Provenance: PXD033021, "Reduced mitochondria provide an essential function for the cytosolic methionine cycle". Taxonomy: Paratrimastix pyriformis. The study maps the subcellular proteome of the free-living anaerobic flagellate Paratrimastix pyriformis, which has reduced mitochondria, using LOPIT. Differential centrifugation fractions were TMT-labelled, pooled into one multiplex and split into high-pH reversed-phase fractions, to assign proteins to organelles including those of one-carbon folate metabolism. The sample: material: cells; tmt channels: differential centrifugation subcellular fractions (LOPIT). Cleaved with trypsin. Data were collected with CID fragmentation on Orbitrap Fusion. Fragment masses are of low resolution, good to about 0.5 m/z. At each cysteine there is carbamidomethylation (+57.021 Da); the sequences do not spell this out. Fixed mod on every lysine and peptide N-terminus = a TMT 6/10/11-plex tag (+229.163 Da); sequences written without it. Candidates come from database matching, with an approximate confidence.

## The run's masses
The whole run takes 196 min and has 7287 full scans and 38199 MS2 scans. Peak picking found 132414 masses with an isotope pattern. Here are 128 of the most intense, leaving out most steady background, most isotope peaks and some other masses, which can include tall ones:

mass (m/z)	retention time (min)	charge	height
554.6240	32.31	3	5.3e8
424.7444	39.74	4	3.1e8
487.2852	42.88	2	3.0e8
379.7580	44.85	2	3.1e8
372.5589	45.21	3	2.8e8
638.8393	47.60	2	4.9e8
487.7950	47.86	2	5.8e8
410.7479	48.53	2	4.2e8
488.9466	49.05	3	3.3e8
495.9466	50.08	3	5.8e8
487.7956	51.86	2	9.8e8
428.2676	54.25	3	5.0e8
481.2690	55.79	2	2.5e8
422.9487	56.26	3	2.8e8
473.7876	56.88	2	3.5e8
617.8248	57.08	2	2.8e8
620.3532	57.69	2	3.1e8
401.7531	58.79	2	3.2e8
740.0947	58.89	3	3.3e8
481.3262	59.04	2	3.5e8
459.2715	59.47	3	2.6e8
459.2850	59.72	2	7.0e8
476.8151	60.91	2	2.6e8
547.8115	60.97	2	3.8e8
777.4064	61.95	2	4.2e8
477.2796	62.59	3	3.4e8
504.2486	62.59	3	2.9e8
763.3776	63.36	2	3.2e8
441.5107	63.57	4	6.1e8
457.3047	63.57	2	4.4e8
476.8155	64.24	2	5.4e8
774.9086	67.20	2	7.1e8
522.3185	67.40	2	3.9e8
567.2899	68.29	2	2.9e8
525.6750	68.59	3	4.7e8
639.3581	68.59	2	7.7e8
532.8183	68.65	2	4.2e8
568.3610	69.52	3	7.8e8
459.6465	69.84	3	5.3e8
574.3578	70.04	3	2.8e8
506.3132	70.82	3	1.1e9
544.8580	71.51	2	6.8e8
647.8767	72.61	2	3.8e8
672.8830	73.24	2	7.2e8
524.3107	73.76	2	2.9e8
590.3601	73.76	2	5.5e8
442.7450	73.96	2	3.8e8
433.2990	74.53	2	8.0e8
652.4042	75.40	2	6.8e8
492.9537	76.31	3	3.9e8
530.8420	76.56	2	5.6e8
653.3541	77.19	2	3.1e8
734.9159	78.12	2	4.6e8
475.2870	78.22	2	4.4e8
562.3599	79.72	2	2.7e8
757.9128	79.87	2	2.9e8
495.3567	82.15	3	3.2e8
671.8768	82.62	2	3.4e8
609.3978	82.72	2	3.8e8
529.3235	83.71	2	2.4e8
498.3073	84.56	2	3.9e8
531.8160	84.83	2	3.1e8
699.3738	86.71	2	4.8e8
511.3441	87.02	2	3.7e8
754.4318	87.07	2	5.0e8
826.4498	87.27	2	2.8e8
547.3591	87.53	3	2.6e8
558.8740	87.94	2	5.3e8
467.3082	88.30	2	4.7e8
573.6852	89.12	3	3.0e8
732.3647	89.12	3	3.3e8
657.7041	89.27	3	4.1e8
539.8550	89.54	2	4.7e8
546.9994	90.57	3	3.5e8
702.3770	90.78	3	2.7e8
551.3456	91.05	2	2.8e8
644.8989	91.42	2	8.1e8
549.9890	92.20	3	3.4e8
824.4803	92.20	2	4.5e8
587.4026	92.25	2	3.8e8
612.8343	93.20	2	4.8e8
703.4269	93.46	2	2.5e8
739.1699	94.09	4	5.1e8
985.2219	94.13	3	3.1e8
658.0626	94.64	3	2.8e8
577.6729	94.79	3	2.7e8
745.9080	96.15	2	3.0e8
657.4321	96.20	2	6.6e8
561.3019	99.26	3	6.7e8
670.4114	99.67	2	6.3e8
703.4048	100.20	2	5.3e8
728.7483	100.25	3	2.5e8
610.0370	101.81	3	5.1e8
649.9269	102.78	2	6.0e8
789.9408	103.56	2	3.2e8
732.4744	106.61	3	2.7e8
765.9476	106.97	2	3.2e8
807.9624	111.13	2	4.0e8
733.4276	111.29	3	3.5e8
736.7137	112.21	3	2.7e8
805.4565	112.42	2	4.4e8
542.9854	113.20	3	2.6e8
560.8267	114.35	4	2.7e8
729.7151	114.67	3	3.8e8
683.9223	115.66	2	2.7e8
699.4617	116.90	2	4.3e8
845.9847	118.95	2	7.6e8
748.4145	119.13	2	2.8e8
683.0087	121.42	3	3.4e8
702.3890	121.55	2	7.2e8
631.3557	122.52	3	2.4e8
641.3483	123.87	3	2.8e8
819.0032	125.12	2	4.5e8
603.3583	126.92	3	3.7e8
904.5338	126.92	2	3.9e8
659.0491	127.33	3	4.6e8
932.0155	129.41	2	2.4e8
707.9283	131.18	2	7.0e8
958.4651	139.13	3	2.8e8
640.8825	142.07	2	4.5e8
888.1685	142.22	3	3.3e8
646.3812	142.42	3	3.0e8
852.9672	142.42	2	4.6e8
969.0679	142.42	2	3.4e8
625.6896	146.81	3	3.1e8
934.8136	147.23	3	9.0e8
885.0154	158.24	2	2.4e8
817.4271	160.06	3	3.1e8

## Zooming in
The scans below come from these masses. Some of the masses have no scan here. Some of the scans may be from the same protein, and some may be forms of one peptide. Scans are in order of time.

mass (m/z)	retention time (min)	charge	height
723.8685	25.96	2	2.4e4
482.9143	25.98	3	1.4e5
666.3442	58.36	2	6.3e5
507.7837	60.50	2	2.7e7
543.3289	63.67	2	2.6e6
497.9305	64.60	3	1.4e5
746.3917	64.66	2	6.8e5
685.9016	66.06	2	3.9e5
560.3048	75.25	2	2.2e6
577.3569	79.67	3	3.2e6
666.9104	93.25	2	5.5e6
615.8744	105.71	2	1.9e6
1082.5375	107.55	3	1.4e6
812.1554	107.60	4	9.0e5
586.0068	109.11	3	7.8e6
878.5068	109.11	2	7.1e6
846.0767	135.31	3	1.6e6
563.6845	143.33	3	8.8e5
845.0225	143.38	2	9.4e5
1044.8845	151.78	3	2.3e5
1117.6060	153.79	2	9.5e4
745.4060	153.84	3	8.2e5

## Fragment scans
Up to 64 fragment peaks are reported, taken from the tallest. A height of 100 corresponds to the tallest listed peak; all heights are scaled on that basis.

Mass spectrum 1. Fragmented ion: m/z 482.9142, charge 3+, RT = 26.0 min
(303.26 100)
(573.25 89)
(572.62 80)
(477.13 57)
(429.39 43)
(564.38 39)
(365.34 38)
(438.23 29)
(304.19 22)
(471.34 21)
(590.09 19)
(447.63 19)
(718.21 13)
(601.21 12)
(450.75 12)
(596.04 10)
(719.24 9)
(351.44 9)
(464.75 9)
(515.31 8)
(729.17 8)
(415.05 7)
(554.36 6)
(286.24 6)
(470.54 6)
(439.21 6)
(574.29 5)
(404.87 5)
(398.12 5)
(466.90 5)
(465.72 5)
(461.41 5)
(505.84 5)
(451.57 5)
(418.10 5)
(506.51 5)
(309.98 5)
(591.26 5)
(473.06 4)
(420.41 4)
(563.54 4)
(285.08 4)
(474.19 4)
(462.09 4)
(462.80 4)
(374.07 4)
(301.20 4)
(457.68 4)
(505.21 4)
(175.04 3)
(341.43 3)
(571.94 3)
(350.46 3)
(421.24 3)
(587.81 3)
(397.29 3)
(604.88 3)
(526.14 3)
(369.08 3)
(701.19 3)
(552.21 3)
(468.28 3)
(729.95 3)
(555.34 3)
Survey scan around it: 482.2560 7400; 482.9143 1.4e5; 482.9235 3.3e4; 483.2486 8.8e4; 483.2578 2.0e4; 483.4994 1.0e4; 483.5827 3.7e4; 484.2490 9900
Possible sequences:
1) AHYQQTADQR | highly likely, 95%
Protein: Protein kinase domain-containing protein (PAPYR_1743, A0ABQ8UTA0)
Peak labels:
(303.26 100) y2
(573.25 89) ?
(572.62 80) b8²⁺
(477.13 57) p-H2O³⁺
(429.39 43) b5²⁺
(564.38 39) ?
(365.34 38) b4²⁺
(438.23 29) b2
(304.19 22) ?
(471.34 21) ?
(590.09 19) y5
(447.63 19) ?
(718.21 13) y6
(601.21 12) b3
(450.75 12) ?
(596.04 10) ?
(719.24 9) ?
(351.44 9) ?
(464.75 9) ?
(515.31 8) ?
(729.17 8) ?
(415.05 7) ?
(554.36 6) ?
(286.24 6) ?
(470.54 6) ?
(439.21 6) b2 isotope
(574.29 5) ?
(404.87 5) ?
(398.12 5) ?
(466.90 5) ?
(465.72 5) ?
(461.41 5) ?
(505.84 5) ?
(451.57 5) ?
(418.10 5) y3
(506.51 5) ?
(309.98 5) ?
(591.26 5) y5 isotope
(473.06 4) ?
(420.41 4) ?
(563.54 4) ?
(285.08 4) ?
(474.19 4) ?
(462.09 4) ?
(462.80 4) ?
(374.07 4) ?
(301.20 4) ?
(457.68 4) ?
(505.21 4) ?
(175.04 3) y1
(341.43 3) ?
(571.94 3) ?
(350.46 3) ?
(421.24 3) ?
(587.81 3) ?
(397.29 3) ?
(604.88 3) ?
(526.14 3) ?
(369.08 3) ?
(701.19 3) ?
(552.21 3) ?
(468.28 3) ?
(729.95 3) ?
(555.34 3) ?

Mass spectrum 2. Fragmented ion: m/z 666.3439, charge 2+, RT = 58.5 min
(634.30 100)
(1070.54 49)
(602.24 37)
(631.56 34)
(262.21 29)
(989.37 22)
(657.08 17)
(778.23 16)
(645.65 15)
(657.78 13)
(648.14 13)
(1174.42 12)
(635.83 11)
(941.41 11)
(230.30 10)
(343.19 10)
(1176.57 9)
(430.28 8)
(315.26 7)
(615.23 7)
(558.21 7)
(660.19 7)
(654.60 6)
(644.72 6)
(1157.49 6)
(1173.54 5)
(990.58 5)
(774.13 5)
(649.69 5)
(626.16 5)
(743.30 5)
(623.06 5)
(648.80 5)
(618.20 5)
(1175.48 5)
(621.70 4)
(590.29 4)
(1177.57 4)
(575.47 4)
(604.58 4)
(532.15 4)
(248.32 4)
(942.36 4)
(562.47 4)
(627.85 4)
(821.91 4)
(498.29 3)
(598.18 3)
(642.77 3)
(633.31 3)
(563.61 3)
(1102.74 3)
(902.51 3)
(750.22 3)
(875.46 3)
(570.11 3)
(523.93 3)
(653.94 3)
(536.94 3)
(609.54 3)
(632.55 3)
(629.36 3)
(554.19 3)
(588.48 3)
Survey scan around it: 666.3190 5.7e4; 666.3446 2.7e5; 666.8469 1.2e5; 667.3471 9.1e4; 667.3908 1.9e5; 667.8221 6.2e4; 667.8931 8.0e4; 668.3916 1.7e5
Possible sequences:
1) ISQGYYESR | almost certain, 99%
Protein: Vacuolar proton pump subunit B (PAPYR_10012, A0ABQ8U8N5)
Peak labels:
(634.30 100) ?
(1070.54 49) b7
(602.24 37) ?
(631.56 34) ?
(262.21 29) y2
(989.37 22) y8
(657.08 17) p-H2O²⁺
(778.23 16) b5
(645.65 15) ?
(657.78 13) ?
(648.14 13) ?
(1174.42 12) ?
(635.83 11) ?
(941.41 11) b6
(230.30 10) ?
(343.19 10) b1
(1176.57 9) ?
(430.28 8) b2
(315.26 7) a1
(615.23 7) b4
(558.21 7) b3
(660.19 7) ?
(654.60 6) ?
(644.72 6) ?
(1157.49 6) b8
(1173.54 5) ?
(990.58 5) ?
(774.13 5) y6
(649.69 5) ?
(626.16 5) ?
(743.30 5) ?
(623.06 5) ?
(648.80 5) ?
(618.20 5) ?
(1175.48 5) ?
(621.70 4) ?
(590.29 4) ?
(1177.57 4) ?
(575.47 4) ?
(604.58 4) ?
(532.15 4) ?
(248.32 4) ?
(942.36 4) b6 isotope
(562.47 4) ?
(627.85 4) ?
(821.91 4) ?
(498.29 3) ?
(598.18 3) b4-NH3
(642.77 3) ?
(633.31 3) ?
(563.61 3) ?
(1102.74 3) ?
(902.51 3) ?
(750.22 3) ?
(875.46 3) ?
(570.11 3) ?
(523.93 3) ?
(653.94 3) ?
(536.94 3) ?
(609.54 3) ?
(632.55 3) ?
(629.36 3) ?
(554.19 3) y4
(588.48 3) ?

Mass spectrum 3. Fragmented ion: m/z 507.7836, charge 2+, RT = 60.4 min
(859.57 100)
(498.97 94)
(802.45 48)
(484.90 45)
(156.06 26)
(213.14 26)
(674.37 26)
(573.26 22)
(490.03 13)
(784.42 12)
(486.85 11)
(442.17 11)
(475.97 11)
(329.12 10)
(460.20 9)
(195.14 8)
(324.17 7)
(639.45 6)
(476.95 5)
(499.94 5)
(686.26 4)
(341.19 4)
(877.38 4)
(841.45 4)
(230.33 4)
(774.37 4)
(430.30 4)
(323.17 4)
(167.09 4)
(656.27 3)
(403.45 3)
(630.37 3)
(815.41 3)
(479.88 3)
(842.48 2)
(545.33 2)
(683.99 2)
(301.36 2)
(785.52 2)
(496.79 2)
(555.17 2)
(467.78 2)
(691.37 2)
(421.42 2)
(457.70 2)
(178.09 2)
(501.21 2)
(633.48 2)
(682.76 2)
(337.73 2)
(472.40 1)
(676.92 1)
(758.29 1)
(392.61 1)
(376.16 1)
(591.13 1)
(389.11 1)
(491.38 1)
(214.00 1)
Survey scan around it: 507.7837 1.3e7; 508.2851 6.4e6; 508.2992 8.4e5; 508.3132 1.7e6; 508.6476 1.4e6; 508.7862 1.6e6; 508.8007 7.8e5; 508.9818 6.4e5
Possible sequences:
1) VMITQGH | almost certain, 99%
Protein: 40S ribosomal protein S9-2 (PAPYR_5108, A0ABQ8UIJ8)
Peak labels:
(859.57 100) b6
(498.97 94) p-H2O²⁺
(802.45 48) b5
(484.90 45) ?
(156.06 26) y1
(213.14 26) y2
(674.37 26) b4
(573.26 22) b3
(490.03 13) ?
(784.42 12) b5-H2O
(486.85 11) ?
(442.17 11) y4
(475.97 11) ?
(329.12 10) b1
(460.20 9) b2
(195.14 8) y2-H2O
(324.17 7) y3-NH3
(639.45 6) ?
(476.95 5) ?
(499.94 5) ?
(686.26 4) y6
(341.19 4) y3
(877.38 4) ?
(841.45 4) b6-H2O
(230.33 4) ?
(774.37 4) ?
(430.30 4) ?
(323.17 4) y3-H2O
(167.09 4) ?
(656.27 3) ?
(403.45 3) ?
(630.37 3) ?
(815.41 3) ?
(479.88 3) ?
(842.48 2) ?
(545.33 2) a3
(683.99 2) ?
(301.36 2) a1
(785.52 2) ?
(496.79 2) ?
(555.17 2) y5
(467.78 2) ?
(691.37 2) ?
(421.42 2) ?
(457.70 2) ?
(178.09 2) ?
(501.21 2) ?
(633.48 2) ?
(682.76 2) ?
(337.73 2) ?
(472.40 1) ?
(676.92 1) ?
(758.29 1) ?
(392.61 1) ?
(376.16 1) ?
(591.13 1) ?
(389.11 1) ?
(491.38 1) ?
(214.00 1) ?

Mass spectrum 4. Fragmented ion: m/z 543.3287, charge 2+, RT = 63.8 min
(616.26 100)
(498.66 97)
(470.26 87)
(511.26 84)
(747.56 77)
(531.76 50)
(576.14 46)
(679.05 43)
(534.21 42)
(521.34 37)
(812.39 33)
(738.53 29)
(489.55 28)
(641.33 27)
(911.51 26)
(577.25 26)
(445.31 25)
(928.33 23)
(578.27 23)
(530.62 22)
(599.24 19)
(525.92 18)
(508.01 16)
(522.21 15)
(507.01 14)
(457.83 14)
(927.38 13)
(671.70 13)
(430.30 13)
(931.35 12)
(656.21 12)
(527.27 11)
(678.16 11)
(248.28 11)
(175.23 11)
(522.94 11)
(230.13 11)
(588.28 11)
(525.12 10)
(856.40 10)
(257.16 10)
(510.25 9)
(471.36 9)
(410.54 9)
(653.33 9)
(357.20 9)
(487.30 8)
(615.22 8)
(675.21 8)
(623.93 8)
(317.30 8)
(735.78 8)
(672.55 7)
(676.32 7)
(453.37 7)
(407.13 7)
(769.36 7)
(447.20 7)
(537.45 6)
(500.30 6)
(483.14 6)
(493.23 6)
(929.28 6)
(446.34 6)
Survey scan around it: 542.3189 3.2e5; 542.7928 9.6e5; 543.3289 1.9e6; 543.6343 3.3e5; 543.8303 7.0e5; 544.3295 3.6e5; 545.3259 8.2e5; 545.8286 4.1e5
Possible sequences:
1) SLGEPVVR | almost certain, 99%
Protein: ABC transporter H family member 2 (PAPYR_9321, A0ABQ8UCT6)
Peak labels:
(616.26 100) b4
(498.66 97) ?
(470.26 87) y4
(511.26 84) ?
(747.56 77) ?
(531.76 50) ?
(576.14 46) ?
(679.05 43) ?
(534.21 42) p-H2O²⁺
(521.34 37) ?
(812.39 33) b6
(738.53 29) ?
(489.55 28) ?
(641.33 27) ?
(911.51 26) b7
(577.25 26) ?
(445.31 25) ?
(928.33 23) ?
(578.27 23) ?
(530.62 22) ?
(599.24 19) y5
(525.92 18) ?
(508.01 16) ?
(522.21 15) ?
(507.01 14) ?
(457.83 14) ?
(927.38 13) ?
(671.70 13) ?
(430.30 13) b2
(931.35 12) ?
(656.21 12) y6
(527.27 11) ?
(678.16 11) ?
(248.28 11) ?
(175.23 11) ?
(522.94 11) ?
(230.13 11) ?
(588.28 11) a4
(525.12 10) ?
(856.40 10) ?
(257.16 10) ?
(510.25 9) ?
(471.36 9) y4 isotope
(410.54 9) ?
(653.33 9) ?
(357.20 9) ?
(487.30 8) b3
(615.22 8) ?
(675.21 8) ?
(623.93 8) ?
(317.30 8) b1
(735.78 8) ?
(672.55 7) ?
(676.32 7) ?
(453.37 7) ?
(407.13 7) ?
(769.36 7) y7
(447.20 7) ?
(537.45 6) ?
(500.30 6) ?
(483.14 6) ?
(493.23 6) ?
(929.28 6) ?
(446.34 6) ?

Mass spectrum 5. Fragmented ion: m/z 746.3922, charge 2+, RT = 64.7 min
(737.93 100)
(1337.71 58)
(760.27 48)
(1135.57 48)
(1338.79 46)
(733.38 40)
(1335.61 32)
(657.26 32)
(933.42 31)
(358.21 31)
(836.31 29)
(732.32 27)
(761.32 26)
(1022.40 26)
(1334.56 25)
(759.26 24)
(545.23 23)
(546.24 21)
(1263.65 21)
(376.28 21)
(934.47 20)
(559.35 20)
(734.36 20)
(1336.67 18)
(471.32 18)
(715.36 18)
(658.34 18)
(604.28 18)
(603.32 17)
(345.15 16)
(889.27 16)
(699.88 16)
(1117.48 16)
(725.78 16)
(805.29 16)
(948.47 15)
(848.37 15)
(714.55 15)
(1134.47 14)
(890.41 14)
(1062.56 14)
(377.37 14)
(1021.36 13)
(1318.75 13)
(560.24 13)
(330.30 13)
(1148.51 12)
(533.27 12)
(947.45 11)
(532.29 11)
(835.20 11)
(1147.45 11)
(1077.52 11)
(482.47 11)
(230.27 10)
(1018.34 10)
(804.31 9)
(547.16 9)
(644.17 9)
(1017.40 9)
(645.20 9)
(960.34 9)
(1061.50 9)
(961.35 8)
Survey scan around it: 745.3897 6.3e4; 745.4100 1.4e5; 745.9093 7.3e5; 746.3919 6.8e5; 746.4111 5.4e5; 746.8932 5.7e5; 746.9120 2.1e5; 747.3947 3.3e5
Possible sequences:
1) QLGEFEQQQR | almost certain, 99%
Protein: Iq calmodulin-binding motif family protein (PAPYR_1094, A0ABQ8UXF1)
Peak labels:
(737.93 100) ?
(1337.71 58) ?
(760.27 48) ?
(1135.57 48) ?
(1338.79 46) ?
(733.38 40) ?
(1335.61 32) ?
(657.26 32) b4
(933.42 31) b6
(358.21 31) b1
(836.31 29) ?
(732.32 27) ?
(761.32 26) ?
(1022.40 26) ?
(1334.56 25) ?
(759.26 24) ?
(545.23 23) ?
(546.24 21) ?
(1263.65 21) ?
(376.28 21) ?
(934.47 20) b6 isotope
(559.35 20) y4
(734.36 20) ?
(1336.67 18) ?
(471.32 18) b2
(715.36 18) ?
(658.34 18) b4 isotope
(604.28 18) ?
(603.32 17) ?
(345.15 16) ?
(889.27 16) ?
(699.88 16) ?
(1117.48 16) y9-NH3
(725.78 16) ?
(805.29 16) ?
(948.47 15) ?
(848.37 15) ?
(714.55 15) ?
(1134.47 14) y9
(890.41 14) ?
(1062.56 14) ?
(377.37 14) ?
(1021.36 13) y8
(1318.75 13) ?
(560.24 13) ?
(330.30 13) a1
(1148.51 12) ?
(533.27 12) ?
(947.45 11) y7-NH3
(532.29 11) ?
(835.20 11) ?
(1147.45 11) ?
(1077.52 11) ?
(482.47 11) ?
(230.27 10) ?
(1018.34 10) ?
(804.31 9) b5
(547.16 9) ?
(644.17 9) ?
(1017.40 9) ?
(645.20 9) ?
(960.34 9) ?
(1061.50 9) b7
(961.35 8) ?

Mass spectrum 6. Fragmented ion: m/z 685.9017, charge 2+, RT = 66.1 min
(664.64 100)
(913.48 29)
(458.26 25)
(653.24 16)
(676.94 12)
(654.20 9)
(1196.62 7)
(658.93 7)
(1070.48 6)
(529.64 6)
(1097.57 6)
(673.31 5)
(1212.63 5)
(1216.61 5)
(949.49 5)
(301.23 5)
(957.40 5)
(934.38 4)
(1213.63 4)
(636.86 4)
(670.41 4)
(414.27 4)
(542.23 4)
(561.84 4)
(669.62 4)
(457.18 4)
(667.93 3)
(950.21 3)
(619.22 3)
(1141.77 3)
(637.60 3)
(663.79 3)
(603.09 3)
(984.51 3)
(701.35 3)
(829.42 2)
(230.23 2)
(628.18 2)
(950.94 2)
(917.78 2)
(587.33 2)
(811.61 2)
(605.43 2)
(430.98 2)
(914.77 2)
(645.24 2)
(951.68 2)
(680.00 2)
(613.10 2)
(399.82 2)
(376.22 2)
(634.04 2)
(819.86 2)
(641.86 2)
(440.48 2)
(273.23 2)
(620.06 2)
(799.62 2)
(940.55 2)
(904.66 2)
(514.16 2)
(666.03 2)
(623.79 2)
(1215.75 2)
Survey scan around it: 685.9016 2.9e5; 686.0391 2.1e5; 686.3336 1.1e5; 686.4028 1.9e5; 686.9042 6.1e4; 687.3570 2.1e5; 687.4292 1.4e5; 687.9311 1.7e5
Possible sequences:
1) ALQQQDALVR | almost certain, 99%
Protein: Uncharacterized protein (PAPYR_9373, A0ABQ8U8I2)
Peak labels:
(664.64 100) ?
(913.48 29) b6
(458.26 25) y4
(653.24 16) b4-NH3
(676.94 12) p-H2O²⁺
(654.20 9) ?
(1196.62 7) b9
(658.93 7) ?
(1070.48 6) y9
(529.64 6) ?
(1097.57 6) b8
(673.31 5) ?
(1212.63 5) ?
(1216.61 5) ?
(949.49 5) ?
(301.23 5) b1
(957.40 5) y8
(934.38 4) ?
(1213.63 4) ?
(636.86 4) ?
(670.41 4) b4
(414.27 4) b2
(542.23 4) b3
(561.84 4) ?
(669.62 4) ?
(457.18 4) ?
(667.93 3) ?
(950.21 3) ?
(619.22 3) ?
(1141.77 3) ?
(637.60 3) ?
(663.79 3) ?
(603.09 3) ?
(984.51 3) b7
(701.35 3) y6
(829.42 2) y7
(230.23 2) ?
(628.18 2) ?
(950.94 2) ?
(917.78 2) ?
(587.33 2) ?
(811.61 2) ?
(605.43 2) ?
(430.98 2) ?
(914.77 2) ?
(645.24 2) ?
(951.68 2) ?
(680.00 2) ?
(613.10 2) ?
(399.82 2) ?
(376.22 2) ?
(634.04 2) ?
(819.86 2) ?
(641.86 2) ?
(440.48 2) ?
(273.23 2) ?
(620.06 2) ?
(799.62 2) ?
(940.55 2) ?
(904.66 2) ?
(514.16 2) ?
(666.03 2) ?
(623.79 2) ?
(1215.75 2) ?

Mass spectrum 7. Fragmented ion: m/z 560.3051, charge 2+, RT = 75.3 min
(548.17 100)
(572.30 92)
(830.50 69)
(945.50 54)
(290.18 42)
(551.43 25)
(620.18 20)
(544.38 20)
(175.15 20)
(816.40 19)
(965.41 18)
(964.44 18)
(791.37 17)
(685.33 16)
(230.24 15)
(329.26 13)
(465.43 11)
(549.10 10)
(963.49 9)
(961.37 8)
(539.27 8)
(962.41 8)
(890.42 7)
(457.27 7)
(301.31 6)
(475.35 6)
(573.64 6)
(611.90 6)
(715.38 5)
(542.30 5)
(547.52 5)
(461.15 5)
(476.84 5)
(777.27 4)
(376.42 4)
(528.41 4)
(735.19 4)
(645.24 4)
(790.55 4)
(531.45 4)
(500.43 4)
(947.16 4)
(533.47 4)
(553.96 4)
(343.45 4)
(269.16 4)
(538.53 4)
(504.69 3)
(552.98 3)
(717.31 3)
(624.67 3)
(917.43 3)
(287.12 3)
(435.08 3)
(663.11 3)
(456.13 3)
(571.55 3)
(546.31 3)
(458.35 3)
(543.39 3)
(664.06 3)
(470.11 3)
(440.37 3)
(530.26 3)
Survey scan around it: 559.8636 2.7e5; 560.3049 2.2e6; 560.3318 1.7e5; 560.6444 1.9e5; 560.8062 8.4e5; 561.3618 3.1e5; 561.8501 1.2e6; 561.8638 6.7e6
Possible sequences:
1) VQDLMER | almost certain, 99%
Protein: 40S ribosomal protein S9-2 (PAPYR_5108, A0ABQ8UIJ8)
Peak labels:
(548.17 100) y4
(572.30 92) b3
(830.50 69) ?
(945.50 54) b6
(290.18 42) ?
(551.43 25) p-H2O²⁺
(620.18 20) ?
(544.38 20) a3
(175.15 20) y1
(816.40 19) b5
(965.41 18) ?
(964.44 18) ?
(791.37 17) y6
(685.33 16) b4
(230.24 15) ?
(329.26 13) b1
(465.43 11) ?
(549.10 10) y4 isotope
(963.49 9) ?
(961.37 8) ?
(539.27 8) ?
(962.41 8) ?
(890.42 7) ?
(457.27 7) b2
(301.31 6) a1
(475.35 6) ?
(573.64 6) ?
(611.90 6) ?
(715.38 5) ?
(542.30 5) ?
(547.52 5) ?
(461.15 5) ?
(476.84 5) ?
(777.27 4) ?
(376.42 4) ?
(528.41 4) ?
(735.19 4) ?
(645.24 4) y5-H2O
(790.55 4) ?
(531.45 4) ?
(500.43 4) ?
(947.16 4) ?
(533.47 4) ?
(553.96 4) ?
(343.45 4) ?
(269.16 4) ?
(538.53 4) ?
(504.69 3) ?
(552.98 3) ?
(717.31 3) ?
(624.67 3) ?
(917.43 3) a6
(287.12 3) y2-NH3
(435.08 3) y3
(663.11 3) ?
(456.13 3) ?
(571.55 3) ?
(546.31 3) ?
(458.35 3) b2 isotope
(543.39 3) ?
(664.06 3) ?
(470.11 3) ?
(440.37 3) b2-NH3
(530.26 3) y4-H2O

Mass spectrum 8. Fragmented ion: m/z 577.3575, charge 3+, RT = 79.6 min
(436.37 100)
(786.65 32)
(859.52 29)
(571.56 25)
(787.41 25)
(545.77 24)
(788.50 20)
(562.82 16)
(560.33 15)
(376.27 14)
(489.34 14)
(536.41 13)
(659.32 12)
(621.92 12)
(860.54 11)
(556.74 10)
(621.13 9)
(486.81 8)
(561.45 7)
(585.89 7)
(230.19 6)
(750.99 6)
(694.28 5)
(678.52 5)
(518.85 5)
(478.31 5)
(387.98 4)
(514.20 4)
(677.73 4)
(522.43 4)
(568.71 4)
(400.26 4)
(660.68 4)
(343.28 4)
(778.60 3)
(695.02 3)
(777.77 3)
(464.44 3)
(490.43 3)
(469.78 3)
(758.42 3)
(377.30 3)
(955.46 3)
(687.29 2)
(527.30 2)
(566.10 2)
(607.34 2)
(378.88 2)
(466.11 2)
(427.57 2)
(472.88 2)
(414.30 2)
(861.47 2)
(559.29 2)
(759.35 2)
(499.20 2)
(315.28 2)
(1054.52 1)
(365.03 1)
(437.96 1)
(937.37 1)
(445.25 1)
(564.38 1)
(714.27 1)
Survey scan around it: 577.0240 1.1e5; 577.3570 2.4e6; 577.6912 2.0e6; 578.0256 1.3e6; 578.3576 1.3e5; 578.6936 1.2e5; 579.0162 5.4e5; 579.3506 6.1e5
Possible sequences:
1) IAGREDTVVALK | almost certain, 99%
Protein: ABC transporter H family member 2 (PAPYR_9321, A0ABQ8UCT6)
Peak labels:
(436.37 100) b6²⁺
(786.65 32) ?
(859.52 29) y6
(571.56 25) p-H2O³⁺
(787.41 25) ?
(545.77 24) ?
(788.50 20) ?
(562.82 16) ?
(560.33 15) y3
(376.27 14) y1
(489.34 14) y2
(536.41 13) b8²⁺
(659.32 12) y4 or y10²⁺
(621.92 12) ?
(860.54 11) y6 isotope
(556.74 10) ?
(621.13 9) b10²⁺ or y9-H2O²⁺
(486.81 8) b7²⁺
(561.45 7) y3 isotope
(585.89 7) b9²⁺
(230.19 6) ?
(750.99 6) ?
(694.28 5) y11²⁺
(678.52 5) ?
(518.85 5) ?
(478.31 5) ?
(387.98 4) ?
(514.20 4) ?
(677.73 4) ?
(522.43 4) ?
(568.71 4) ?
(400.26 4) ?
(660.68 4) ?
(343.28 4) b1
(778.60 3) ?
(695.02 3) ?
(777.77 3) ?
(464.44 3) ?
(490.43 3) y2 isotope
(469.78 3) ?
(758.42 3) y5
(377.30 3) y1 isotope
(955.46 3) b7-NH3
(687.29 2) ?
(527.30 2) ?
(566.10 2) ?
(607.34 2) ?
(378.88 2) ?
(466.11 2) ?
(427.57 2) ?
(472.88 2) ?
(414.30 2) ?
(861.47 2) ?
(559.29 2) ?
(759.35 2) y5 isotope
(499.20 2) ?
(315.28 2) ?
(1054.52 1) ?
(365.03 1) ?
(437.96 1) ?
(937.37 1) ?
(445.25 1) ?
(564.38 1) ?
(714.27 1) ?

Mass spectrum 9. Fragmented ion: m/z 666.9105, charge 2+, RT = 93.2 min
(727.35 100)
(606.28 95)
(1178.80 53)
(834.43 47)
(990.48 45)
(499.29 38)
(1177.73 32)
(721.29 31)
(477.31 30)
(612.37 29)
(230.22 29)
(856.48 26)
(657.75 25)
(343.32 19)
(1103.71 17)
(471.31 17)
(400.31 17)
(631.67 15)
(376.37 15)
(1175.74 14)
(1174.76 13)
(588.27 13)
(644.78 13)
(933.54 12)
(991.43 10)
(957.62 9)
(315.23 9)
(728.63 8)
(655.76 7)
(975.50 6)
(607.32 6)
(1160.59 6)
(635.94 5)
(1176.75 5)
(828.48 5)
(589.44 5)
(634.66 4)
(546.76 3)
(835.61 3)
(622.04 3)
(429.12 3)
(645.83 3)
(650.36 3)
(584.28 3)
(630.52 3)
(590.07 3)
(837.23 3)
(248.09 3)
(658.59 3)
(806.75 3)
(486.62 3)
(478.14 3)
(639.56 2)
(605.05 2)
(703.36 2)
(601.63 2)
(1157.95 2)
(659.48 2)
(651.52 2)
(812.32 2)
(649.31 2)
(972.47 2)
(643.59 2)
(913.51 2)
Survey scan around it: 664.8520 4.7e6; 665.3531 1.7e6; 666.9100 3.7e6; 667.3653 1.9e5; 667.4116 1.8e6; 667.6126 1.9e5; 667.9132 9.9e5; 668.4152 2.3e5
Possible sequences:
1) LGVLDETK | almost certain, 99%
Protein: 40S ribosomal protein S9-2 (PAPYR_5108, A0ABQ8UIJ8)
Peak labels:
(727.35 100) b5
(606.28 95) y3
(1178.80 53) ?
(834.43 47) y5
(990.48 45) y7
(499.29 38) b3
(1177.73 32) ?
(721.29 31) y4
(477.31 30) y2
(612.37 29) b4
(230.22 29) ?
(856.48 26) b6
(657.75 25) p-H2O²⁺
(343.32 19) b1
(1103.71 17) ?
(471.31 17) a3
(400.31 17) b2
(631.67 15) ?
(376.37 15) y1
(1175.74 14) ?
(1174.76 13) ?
(588.27 13) y3-H2O
(644.78 13) ?
(933.54 12) y6
(991.43 10) y7 isotope
(957.62 9) b7
(315.23 9) a1
(728.63 8) ?
(655.76 7) ?
(975.50 6) ?
(607.32 6) y3 isotope
(1160.59 6) ?
(635.94 5) ?
(1176.75 5) ?
(828.48 5) a6
(589.44 5) y3-H2O isotope
(634.66 4) ?
(546.76 3) ?
(835.61 3) y5 isotope
(622.04 3) ?
(429.12 3) ?
(645.83 3) ?
(650.36 3) ?
(584.28 3) ?
(630.52 3) ?
(590.07 3) ?
(837.23 3) ?
(248.09 3) ?
(658.59 3) ?
(806.75 3) ?
(486.62 3) ?
(478.14 3) y2 isotope
(639.56 2) ?
(605.05 2) ?
(703.36 2) y4-H2O
(601.63 2) ?
(1157.95 2) ?
(659.48 2) ?
(651.52 2) ?
(812.32 2) ?
(649.31 2) ?
(972.47 2) y7-H2O
(643.59 2) ?
(913.51 2) ?

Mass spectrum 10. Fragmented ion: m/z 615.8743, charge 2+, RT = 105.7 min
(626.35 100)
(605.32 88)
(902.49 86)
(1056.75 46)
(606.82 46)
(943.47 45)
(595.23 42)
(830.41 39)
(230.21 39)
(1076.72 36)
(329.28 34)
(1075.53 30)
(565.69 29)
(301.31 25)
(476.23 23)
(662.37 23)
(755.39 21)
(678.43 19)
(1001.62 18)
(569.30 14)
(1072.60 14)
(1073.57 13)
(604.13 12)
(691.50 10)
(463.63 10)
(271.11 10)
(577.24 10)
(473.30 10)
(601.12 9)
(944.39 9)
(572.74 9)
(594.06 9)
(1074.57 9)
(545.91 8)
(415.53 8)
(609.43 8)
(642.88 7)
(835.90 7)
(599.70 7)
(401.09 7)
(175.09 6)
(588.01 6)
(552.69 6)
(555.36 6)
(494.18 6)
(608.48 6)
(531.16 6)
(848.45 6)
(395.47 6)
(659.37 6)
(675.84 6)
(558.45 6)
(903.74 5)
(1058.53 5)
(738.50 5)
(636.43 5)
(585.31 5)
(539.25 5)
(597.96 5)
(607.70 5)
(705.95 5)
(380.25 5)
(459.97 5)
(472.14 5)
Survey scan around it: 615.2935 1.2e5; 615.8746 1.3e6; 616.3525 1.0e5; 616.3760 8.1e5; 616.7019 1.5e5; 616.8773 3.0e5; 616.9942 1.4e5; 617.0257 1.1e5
Possible sequences:
1) VFEGPALLR | almost certain, 99%
Protein: 40S ribosomal protein S9-2 (PAPYR_5108, A0ABQ8UIJ8)
Peak labels:
(626.35 100) y6
(605.32 88) b3
(902.49 86) y8
(1056.75 46) b8
(606.82 46) p-H2O²⁺
(943.47 45) b7
(595.23 42) ?
(830.41 39) b6
(230.21 39) ?
(1076.72 36) ?
(329.28 34) b1
(1075.53 30) ?
(565.69 29) ?
(301.31 25) a1
(476.23 23) b2
(662.37 23) b4
(755.39 21) y7
(678.43 19) ?
(1001.62 18) ?
(569.30 14) y5
(1072.60 14) ?
(1073.57 13) ?
(604.13 12) ?
(691.50 10) ?
(463.63 10) ?
(271.11 10) y2-NH3
(577.24 10) a3
(473.30 10) ?
(601.12 9) ?
(944.39 9) b7 isotope
(572.74 9) ?
(594.06 9) ?
(1074.57 9) ?
(545.91 8) ?
(415.53 8) ?
(609.43 8) ?
(642.88 7) ?
(835.90 7) ?
(599.70 7) ?
(401.09 7) ?
(175.09 6) y1
(588.01 6) ?
(552.69 6) ?
(555.36 6) ?
(494.18 6) ?
(608.48 6) ?
(531.16 6) ?
(848.45 6) ?
(395.47 6) ?
(659.37 6) ?
(675.84 6) ?
(558.45 6) ?
(903.74 5) ?
(1058.53 5) ?
(738.50 5) ?
(636.43 5) ?
(585.31 5) ?
(539.25 5) ?
(597.96 5) ?
(607.70 5) ?
(705.95 5) ?
(380.25 5) ?
(459.97 5) ?
(472.14 5) ?

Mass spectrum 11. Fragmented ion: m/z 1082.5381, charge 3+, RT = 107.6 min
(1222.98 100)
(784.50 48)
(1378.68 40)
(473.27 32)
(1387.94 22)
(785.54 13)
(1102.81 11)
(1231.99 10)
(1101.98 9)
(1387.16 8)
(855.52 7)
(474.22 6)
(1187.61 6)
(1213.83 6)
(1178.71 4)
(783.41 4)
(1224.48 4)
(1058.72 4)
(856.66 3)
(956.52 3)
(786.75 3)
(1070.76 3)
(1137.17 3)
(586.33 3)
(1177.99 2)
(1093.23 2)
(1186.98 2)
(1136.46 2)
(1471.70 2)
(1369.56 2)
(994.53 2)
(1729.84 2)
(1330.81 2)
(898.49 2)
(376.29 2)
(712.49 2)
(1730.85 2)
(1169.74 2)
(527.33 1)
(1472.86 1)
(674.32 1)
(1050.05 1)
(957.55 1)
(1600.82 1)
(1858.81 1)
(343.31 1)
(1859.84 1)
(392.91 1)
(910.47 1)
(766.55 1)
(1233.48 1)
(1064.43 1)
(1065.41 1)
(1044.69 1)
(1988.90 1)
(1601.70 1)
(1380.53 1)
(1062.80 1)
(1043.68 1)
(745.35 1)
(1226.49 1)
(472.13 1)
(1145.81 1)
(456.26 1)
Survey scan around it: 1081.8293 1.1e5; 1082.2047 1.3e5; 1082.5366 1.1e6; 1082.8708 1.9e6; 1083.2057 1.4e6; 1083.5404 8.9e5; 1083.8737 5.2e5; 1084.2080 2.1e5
Possible sequences:
1) ILAGQADGEEEEEEEEQSSTAPTLPK | almost certain, 99%
Protein: Ribosome biogenesis protein NOP53 (PAPYR_3600, A0ABQ8UM05)
Peak labels:
(1222.98 100) b21-H2O²⁺ or y20-H2O²⁺
(784.50 48) y5
(1378.68 40) ?
(473.27 32) y2
(1387.94 22) y11
(785.54 13) y5 isotope
(1102.81 11) ?
(1231.99 10) y20²⁺ or b21²⁺
(1101.98 9) b18²⁺
(1387.16 8) ?
(855.52 7) y6
(474.22 6) y2 isotope
(1187.61 6) ?
(1213.83 6) ?
(1178.71 4) ?
(783.41 4) b6
(1224.48 4) ?
(1058.72 4) b17²⁺
(856.66 3) y6 isotope
(956.52 3) y7
(786.75 3) ?
(1070.76 3) ?
(1137.17 3) ?
(586.33 3) y3
(1177.99 2) ?
(1093.23 2) b18-H2O²⁺
(1186.98 2) b20-H2O²⁺
(1136.46 2) b19-H2O²⁺
(1471.70 2) b12
(1369.56 2) ?
(994.53 2) ?
(1729.84 2) ?
(1330.81 2) ?
(898.49 2) b7
(376.29 2) ?
(712.49 2) ?
(1730.85 2) ?
(1169.74 2) ?
(527.33 1) b3
(1472.86 1) b12 isotope
(674.32 1) ?
(1050.05 1) ?
(957.55 1) y7 isotope
(1600.82 1) ?
(1858.81 1) b15
(343.31 1) ?
(1859.84 1) b15 isotope
(392.91 1) ?
(910.47 1) ?
(766.55 1) ?
(1233.48 1) ?
(1064.43 1) ?
(1065.41 1) ?
(1044.69 1) ?
(1988.90 1) ?
(1601.70 1) ?
(1380.53 1) ?
(1062.80 1) ?
(1043.68 1) ?
(745.35 1) ?
(1226.49 1) ?
(472.13 1) ?
(1145.81 1) ?
(456.26 1) ?

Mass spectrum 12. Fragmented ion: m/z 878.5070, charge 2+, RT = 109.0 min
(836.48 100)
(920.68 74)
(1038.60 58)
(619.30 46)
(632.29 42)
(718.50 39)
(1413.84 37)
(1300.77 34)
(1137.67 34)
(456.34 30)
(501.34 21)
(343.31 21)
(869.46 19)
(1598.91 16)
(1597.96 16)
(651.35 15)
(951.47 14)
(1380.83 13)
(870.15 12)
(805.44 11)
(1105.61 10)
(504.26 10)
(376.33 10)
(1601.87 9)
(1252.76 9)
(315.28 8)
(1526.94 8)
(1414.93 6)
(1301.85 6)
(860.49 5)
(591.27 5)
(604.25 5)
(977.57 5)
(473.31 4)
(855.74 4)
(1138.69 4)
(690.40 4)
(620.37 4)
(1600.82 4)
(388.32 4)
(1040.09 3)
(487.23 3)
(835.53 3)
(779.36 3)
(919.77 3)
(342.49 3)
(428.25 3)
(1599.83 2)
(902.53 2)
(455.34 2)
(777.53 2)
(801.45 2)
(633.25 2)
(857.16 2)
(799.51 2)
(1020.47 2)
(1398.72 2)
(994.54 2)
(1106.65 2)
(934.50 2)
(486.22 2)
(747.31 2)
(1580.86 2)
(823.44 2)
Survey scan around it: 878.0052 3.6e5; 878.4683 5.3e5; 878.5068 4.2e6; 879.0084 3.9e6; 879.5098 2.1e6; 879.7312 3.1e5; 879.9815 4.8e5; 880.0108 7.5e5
Possible sequences:
1) ILYVSDGQFQK | almost certain, 99%
Protein: ABC transporter H family member 2 (PAPYR_9321, A0ABQ8UCT6)
Peak labels:
(836.48 100) y5
(920.68 74) b6
(1038.60 58) y7
(619.30 46) b3
(632.29 42) ?
(718.50 39) b4
(1413.84 37) y10
(1300.77 34) y9
(1137.67 34) y8
(456.34 30) b2
(501.34 21) ?
(343.31 21) b1
(869.46 19) p-H2O²⁺
(1598.91 16) ?
(1597.96 16) ?
(651.35 15) y3
(951.47 14) y6
(1380.83 13) b10
(870.15 12) ?
(805.44 11) b5
(1105.61 10) b8
(504.26 10) y2
(376.33 10) y1
(1601.87 9) ?
(1252.76 9) b9
(315.28 8) a1
(1526.94 8) ?
(1414.93 6) y10 isotope
(1301.85 6) y9 isotope
(860.49 5) ?
(591.27 5) ?
(604.25 5) ?
(977.57 5) b7
(473.31 4) ?
(855.74 4) ?
(1138.69 4) y8 isotope
(690.40 4) a4
(620.37 4) b3 isotope
(1600.82 4) ?
(388.32 4) ?
(1040.09 3) ?
(487.23 3) ?
(835.53 3) ?
(779.36 3) y4
(919.77 3) ?
(342.49 3) ?
(428.25 3) a2
(1599.83 2) ?
(902.53 2) b6-H2O
(455.34 2) ?
(777.53 2) a5
(801.45 2) ?
(633.25 2) ?
(857.16 2) ?
(799.51 2) ?
(1020.47 2) y7-H2O
(1398.72 2) ?
(994.54 2) ?
(1106.65 2) b8 isotope
(934.50 2) y6-NH3
(486.22 2) ?
(747.31 2) ?
(1580.86 2) ?
(823.44 2) ?

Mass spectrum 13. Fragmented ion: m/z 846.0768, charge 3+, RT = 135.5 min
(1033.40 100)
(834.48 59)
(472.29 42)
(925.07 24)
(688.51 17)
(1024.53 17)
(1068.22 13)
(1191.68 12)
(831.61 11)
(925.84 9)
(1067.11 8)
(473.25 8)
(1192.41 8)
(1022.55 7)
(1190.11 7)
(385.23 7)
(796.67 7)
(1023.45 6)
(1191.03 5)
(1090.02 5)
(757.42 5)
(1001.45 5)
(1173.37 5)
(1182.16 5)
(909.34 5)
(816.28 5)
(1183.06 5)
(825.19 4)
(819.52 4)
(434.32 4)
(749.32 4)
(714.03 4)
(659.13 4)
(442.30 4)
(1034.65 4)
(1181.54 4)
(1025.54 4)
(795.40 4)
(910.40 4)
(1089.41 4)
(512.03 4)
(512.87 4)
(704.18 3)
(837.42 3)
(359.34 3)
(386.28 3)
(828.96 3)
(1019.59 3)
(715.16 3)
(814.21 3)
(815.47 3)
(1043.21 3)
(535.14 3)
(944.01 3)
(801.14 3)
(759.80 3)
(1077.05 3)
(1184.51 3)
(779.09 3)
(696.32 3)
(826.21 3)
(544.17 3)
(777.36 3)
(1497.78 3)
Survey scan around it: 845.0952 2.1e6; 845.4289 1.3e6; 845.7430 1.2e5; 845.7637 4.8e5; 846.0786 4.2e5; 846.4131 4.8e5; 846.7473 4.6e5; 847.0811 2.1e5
Possible sequences: no confident match

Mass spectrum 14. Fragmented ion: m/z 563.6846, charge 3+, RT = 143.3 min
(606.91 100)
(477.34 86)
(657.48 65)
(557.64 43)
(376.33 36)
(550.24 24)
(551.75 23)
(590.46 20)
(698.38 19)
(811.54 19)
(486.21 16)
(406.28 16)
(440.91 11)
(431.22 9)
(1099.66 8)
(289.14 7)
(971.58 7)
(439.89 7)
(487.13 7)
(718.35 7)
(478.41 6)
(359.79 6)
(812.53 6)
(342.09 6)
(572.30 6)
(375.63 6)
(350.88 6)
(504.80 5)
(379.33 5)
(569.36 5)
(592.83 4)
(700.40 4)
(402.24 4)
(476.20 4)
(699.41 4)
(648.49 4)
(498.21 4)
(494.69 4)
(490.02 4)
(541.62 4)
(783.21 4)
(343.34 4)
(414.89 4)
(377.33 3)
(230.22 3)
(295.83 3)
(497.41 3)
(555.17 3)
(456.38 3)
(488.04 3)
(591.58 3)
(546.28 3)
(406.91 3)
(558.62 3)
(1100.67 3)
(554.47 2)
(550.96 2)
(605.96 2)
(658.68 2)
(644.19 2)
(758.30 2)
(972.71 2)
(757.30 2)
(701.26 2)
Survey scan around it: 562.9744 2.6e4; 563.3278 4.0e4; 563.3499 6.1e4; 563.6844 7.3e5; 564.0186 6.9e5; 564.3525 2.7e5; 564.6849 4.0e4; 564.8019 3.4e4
Possible sequences:
1) LLLELCQLTK | almost certain, 99%
Protein: Suppressor of Mek1 (PAPYR_10055, A0ABQ8U9P0)
Peak labels:
(606.91 100) b8²⁺
(477.34 86) y2
(657.48 65) b9²⁺
(557.64 43) p-H2O³⁺
(376.33 36) y1
(550.24 24) b7²⁺
(551.75 23) y7-H2O²⁺
(590.46 20) y3
(698.38 19) b4
(811.54 19) b5
(486.21 16) b6²⁺
(406.28 16) b5²⁺
(440.91 11) ?
(431.22 9) y5-NH3²⁺ or y5-H2O²⁺
(1099.66 8) b7
(289.14 7) ?
(971.58 7) b6
(439.89 7) y5²⁺
(487.13 7) ?
(718.35 7) ?
(478.41 6) y2 isotope
(359.79 6) y4²⁺
(812.53 6) b5 isotope
(342.09 6) ?
(572.30 6) ?
(375.63 6) ?
(350.88 6) ?
(504.80 5) ?
(379.33 5) ?
(569.36 5) b3
(592.83 4) ?
(700.40 4) ?
(402.24 4) ?
(476.20 4) ?
(699.41 4) b4 isotope
(648.49 4) ?
(498.21 4) ?
(494.69 4) ?
(490.02 4) ?
(541.62 4) ?
(783.21 4) ?
(343.34 4) ?
(414.89 4) ?
(377.33 3) y1 isotope
(230.22 3) ?
(295.83 3) ?
(497.41 3) ?
(555.17 3) ?
(456.38 3) b2
(488.04 3) ?
(591.58 3) y3 isotope
(546.28 3) ?
(406.91 3) ?
(558.62 3) ?
(1100.67 3) b7 isotope
(554.47 2) ?
(550.96 2) ?
(605.96 2) ?
(658.68 2) ?
(644.19 2) ?
(758.30 2) ?
(972.71 2) b6 isotope
(757.30 2) ?
(701.26 2) ?

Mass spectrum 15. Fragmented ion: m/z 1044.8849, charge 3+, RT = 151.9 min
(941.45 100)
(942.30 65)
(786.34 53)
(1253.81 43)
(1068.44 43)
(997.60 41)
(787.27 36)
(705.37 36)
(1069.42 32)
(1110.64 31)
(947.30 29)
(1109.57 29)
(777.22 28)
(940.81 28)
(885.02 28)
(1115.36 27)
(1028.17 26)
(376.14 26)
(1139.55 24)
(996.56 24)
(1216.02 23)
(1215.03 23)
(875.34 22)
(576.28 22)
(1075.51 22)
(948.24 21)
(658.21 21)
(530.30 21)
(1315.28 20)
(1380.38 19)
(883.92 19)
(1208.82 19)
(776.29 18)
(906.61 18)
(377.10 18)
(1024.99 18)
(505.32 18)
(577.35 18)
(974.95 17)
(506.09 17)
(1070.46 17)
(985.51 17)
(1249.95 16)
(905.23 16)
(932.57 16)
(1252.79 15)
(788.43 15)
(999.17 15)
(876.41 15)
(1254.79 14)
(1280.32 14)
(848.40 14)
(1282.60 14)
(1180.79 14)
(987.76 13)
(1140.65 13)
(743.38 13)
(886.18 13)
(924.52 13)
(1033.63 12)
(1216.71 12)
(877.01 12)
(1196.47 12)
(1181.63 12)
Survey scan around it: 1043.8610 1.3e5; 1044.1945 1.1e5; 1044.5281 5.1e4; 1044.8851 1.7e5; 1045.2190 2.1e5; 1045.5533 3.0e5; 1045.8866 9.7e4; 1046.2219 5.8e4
Possible sequences:
1) EDALQPLLATDEQNILAYEAEAEK | almost certain, 99%
Protein: Chromosome segregation protein SMC (PAPYR_5194, A0ABQ8UN52)
Peak labels:
(941.45 100) b15²⁺
(942.30 65) ?
(786.34 53) b5
(1253.81 43) ?
(1068.44 43) y7
(997.60 41) b16²⁺
(787.27 36) ?
(705.37 36) y4
(1069.42 32) y7 isotope
(1110.64 31) ?
(947.30 29) ?
(1109.57 29) b8
(777.22 28) ?
(940.81 28) ?
(885.02 28) ?
(1115.36 27) ?
(1028.17 26) ?
(376.14 26) y1
(1139.55 24) y8
(996.56 24) b7
(1216.02 23) ?
(1215.03 23) b20²⁺
(875.34 22) b14-H2O²⁺
(576.28 22) y3
(1075.51 22) ?
(948.24 21) ?
(658.21 21) b4
(530.30 21) ?
(1315.28 20) ?
(1380.38 19) ?
(883.92 19) ?
(1208.82 19) ?
(776.29 18) y5
(906.61 18) ?
(377.10 18) ?
(1024.99 18) ?
(505.32 18) y2
(577.35 18) ?
(974.95 17) ?
(506.09 17) ?
(1070.46 17) ?
(985.51 17) ?
(1249.95 16) ?
(905.23 16) ?
(932.57 16) ?
(1252.79 15) ?
(788.43 15) ?
(999.17 15) ?
(876.41 15) ?
(1254.79 14) ?
(1280.32 14) ?
(848.40 14) ?
(1282.60 14) ?
(1180.79 14) ?
(987.76 13) ?
(1140.65 13) y8 isotope
(743.38 13) ?
(886.18 13) ?
(924.52 13) ?
(1033.63 12) ?
(1216.71 12) ?
(877.01 12) ?
(1196.47 12) ?
(1181.63 12) ?

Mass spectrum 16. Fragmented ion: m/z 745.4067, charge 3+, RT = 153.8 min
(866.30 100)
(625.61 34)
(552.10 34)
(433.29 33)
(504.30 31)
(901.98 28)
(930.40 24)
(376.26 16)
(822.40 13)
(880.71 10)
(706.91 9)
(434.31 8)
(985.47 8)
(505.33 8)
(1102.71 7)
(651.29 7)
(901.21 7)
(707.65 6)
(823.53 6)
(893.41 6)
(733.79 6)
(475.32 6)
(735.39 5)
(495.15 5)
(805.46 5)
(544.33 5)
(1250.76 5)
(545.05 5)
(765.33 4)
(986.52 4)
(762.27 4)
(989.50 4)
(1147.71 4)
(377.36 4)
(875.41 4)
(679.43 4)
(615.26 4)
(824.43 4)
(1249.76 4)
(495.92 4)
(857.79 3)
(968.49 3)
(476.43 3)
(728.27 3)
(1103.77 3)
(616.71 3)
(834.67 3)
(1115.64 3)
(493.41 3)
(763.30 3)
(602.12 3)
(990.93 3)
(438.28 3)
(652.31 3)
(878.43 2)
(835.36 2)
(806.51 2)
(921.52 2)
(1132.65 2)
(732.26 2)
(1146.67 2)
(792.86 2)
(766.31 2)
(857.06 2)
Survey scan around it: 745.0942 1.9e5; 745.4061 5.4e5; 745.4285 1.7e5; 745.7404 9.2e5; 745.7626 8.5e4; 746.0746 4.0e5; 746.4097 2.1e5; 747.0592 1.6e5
Possible sequences:
1) ANEAFLNLFYGNFAGK | almost certain, 99%
Protein: Suppressor of Mek1 (PAPYR_10055, A0ABQ8U9P0)
Peak labels:
(866.30 100) b13²⁺
(625.61 34) b9²⁺
(552.10 34) b8²⁺
(433.29 33) y2
(504.30 31) y3
(901.98 28) ?
(930.40 24) b15²⁺
(376.26 16) y1
(822.40 13) y6
(880.71 10) ?
(706.91 9) b10²⁺
(434.31 8) y2 isotope
(985.47 8) y7
(505.33 8) y3 isotope
(1102.71 7) b8
(651.29 7) y4
(901.21 7) ?
(707.65 6) ?
(823.53 6) y6 isotope
(893.41 6) ?
(733.79 6) ?
(475.32 6) ?
(735.39 5) b11²⁺
(495.15 5) ?
(805.46 5) ?
(544.33 5) b3
(1250.76 5) ?
(545.05 5) ?
(765.33 4) y5
(986.52 4) y7 isotope
(762.27 4) b5
(989.50 4) b7
(1147.71 4) ?
(377.36 4) y1 isotope
(875.41 4) b6
(679.43 4) ?
(615.26 4) b4
(824.43 4) ?
(1249.76 4) b9
(495.92 4) ?
(857.79 3) ?
(968.49 3) y7-NH3
(476.43 3) ?
(728.27 3) ?
(1103.77 3) b8 isotope
(616.71 3) ?
(834.67 3) ?
(1115.64 3) ?
(493.41 3) ?
(763.30 3) b5 isotope
(602.12 3) ?
(990.93 3) ?
(438.28 3) ?
(652.31 3) y4 isotope
(878.43 2) ?
(835.36 2) ?
(806.51 2) ?
(921.52 2) ?
(1132.65 2) y8
(732.26 2) ?
(1146.67 2) ?
(792.86 2) ?
(766.31 2) y5 isotope
(857.06 2) ?

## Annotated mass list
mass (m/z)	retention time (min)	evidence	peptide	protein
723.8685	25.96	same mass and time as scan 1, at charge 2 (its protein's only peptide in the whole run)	AHYQQTADQR	Protein kinase domain-containing protein (A0ABQ8UTA0) (rests on one peptide)
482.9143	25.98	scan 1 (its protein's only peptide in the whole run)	AHYQQTADQR	Protein kinase domain-containing protein (A0ABQ8UTA0) (rests on one peptide)
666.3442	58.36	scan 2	ISQGYYESR	Vacuolar proton pump subunit B (A0ABQ8U8N5)
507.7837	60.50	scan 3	VMITQGH	40S ribosomal protein S9-2 (A0ABQ8UIJ8)
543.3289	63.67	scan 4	SLGEPVVR	ABC transporter H family member 2 (A0ABQ8UCT6)
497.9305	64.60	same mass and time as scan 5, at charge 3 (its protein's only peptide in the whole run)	QLGEFEQQQR	Iq calmodulin-binding motif family protein (A0ABQ8UXF1) (rests on one peptide)
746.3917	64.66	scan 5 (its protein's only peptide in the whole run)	QLGEFEQQQR	Iq calmodulin-binding motif family protein (A0ABQ8UXF1) (rests on one peptide)
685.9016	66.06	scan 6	ALQQQDALVR	Uncharacterized protein (A0ABQ8U8I2)
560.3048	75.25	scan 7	VQDLMER	40S ribosomal protein S9-2 (A0ABQ8UIJ8)
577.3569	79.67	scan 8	IAGREDTVVALK	ABC transporter H family member 2 (A0ABQ8UCT6)
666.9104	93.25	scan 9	LGVLDETK	40S ribosomal protein S9-2 (A0ABQ8UIJ8)
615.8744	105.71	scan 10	VFEGPALLR	40S ribosomal protein S9-2 (A0ABQ8UIJ8)
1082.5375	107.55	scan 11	ILAGQADGEEEEEEEEQSSTAPTLPK	Ribosome biogenesis protein NOP53 (A0ABQ8UM05)
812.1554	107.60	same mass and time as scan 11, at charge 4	ILAGQADGEEEEEEEEQSSTAPTLPK	Ribosome biogenesis protein NOP53 (A0ABQ8UM05)
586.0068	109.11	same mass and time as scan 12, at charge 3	ILYVSDGQFQK	ABC transporter H family member 2 (A0ABQ8UCT6)
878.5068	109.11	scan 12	ILYVSDGQFQK	ABC transporter H family member 2 (A0ABQ8UCT6)
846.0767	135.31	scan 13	unknown	-
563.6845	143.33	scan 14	LLLELCQLTK	Suppressor of Mek1 (A0ABQ8U9P0)
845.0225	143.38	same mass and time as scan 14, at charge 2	LLLELCQLTK	Suppressor of Mek1 (A0ABQ8U9P0)
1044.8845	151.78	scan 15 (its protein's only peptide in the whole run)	EDALQPLLATDEQNILAYEAEAEK	Chromosome segregation protein SMC (A0ABQ8UN52) (rests on one peptide)
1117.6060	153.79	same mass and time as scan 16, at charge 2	ANEAFLNLFYGNFAGK	Suppressor of Mek1 (A0ABQ8U9P0)
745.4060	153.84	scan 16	ANEAFLNLFYGNFAGK	Suppressor of Mek1 (A0ABQ8U9P0)

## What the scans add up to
- Scans 3, 7, 9 and 10: 4 peptides of 40S ribosomal protein S9-2 (PAPYR_5108, A0ABQ8UIJ8). These scans cover residues 67-75, 80-87, 98-104 and 124-130 of its 193 residues.
- Scans 4, 8 and 12: 3 peptides of ABC transporter H family member 2 (PAPYR_9321, A0ABQ8UCT6). These scans cover residues 38-45, 55-66 and 264-274 of its 303 residues.
- Scans 14 and 16: 2 peptides of Suppressor of Mek1 (PAPYR_10055, A0ABQ8U9P0). These scans cover residues 634-643 and 741-756 of its 1116 residues.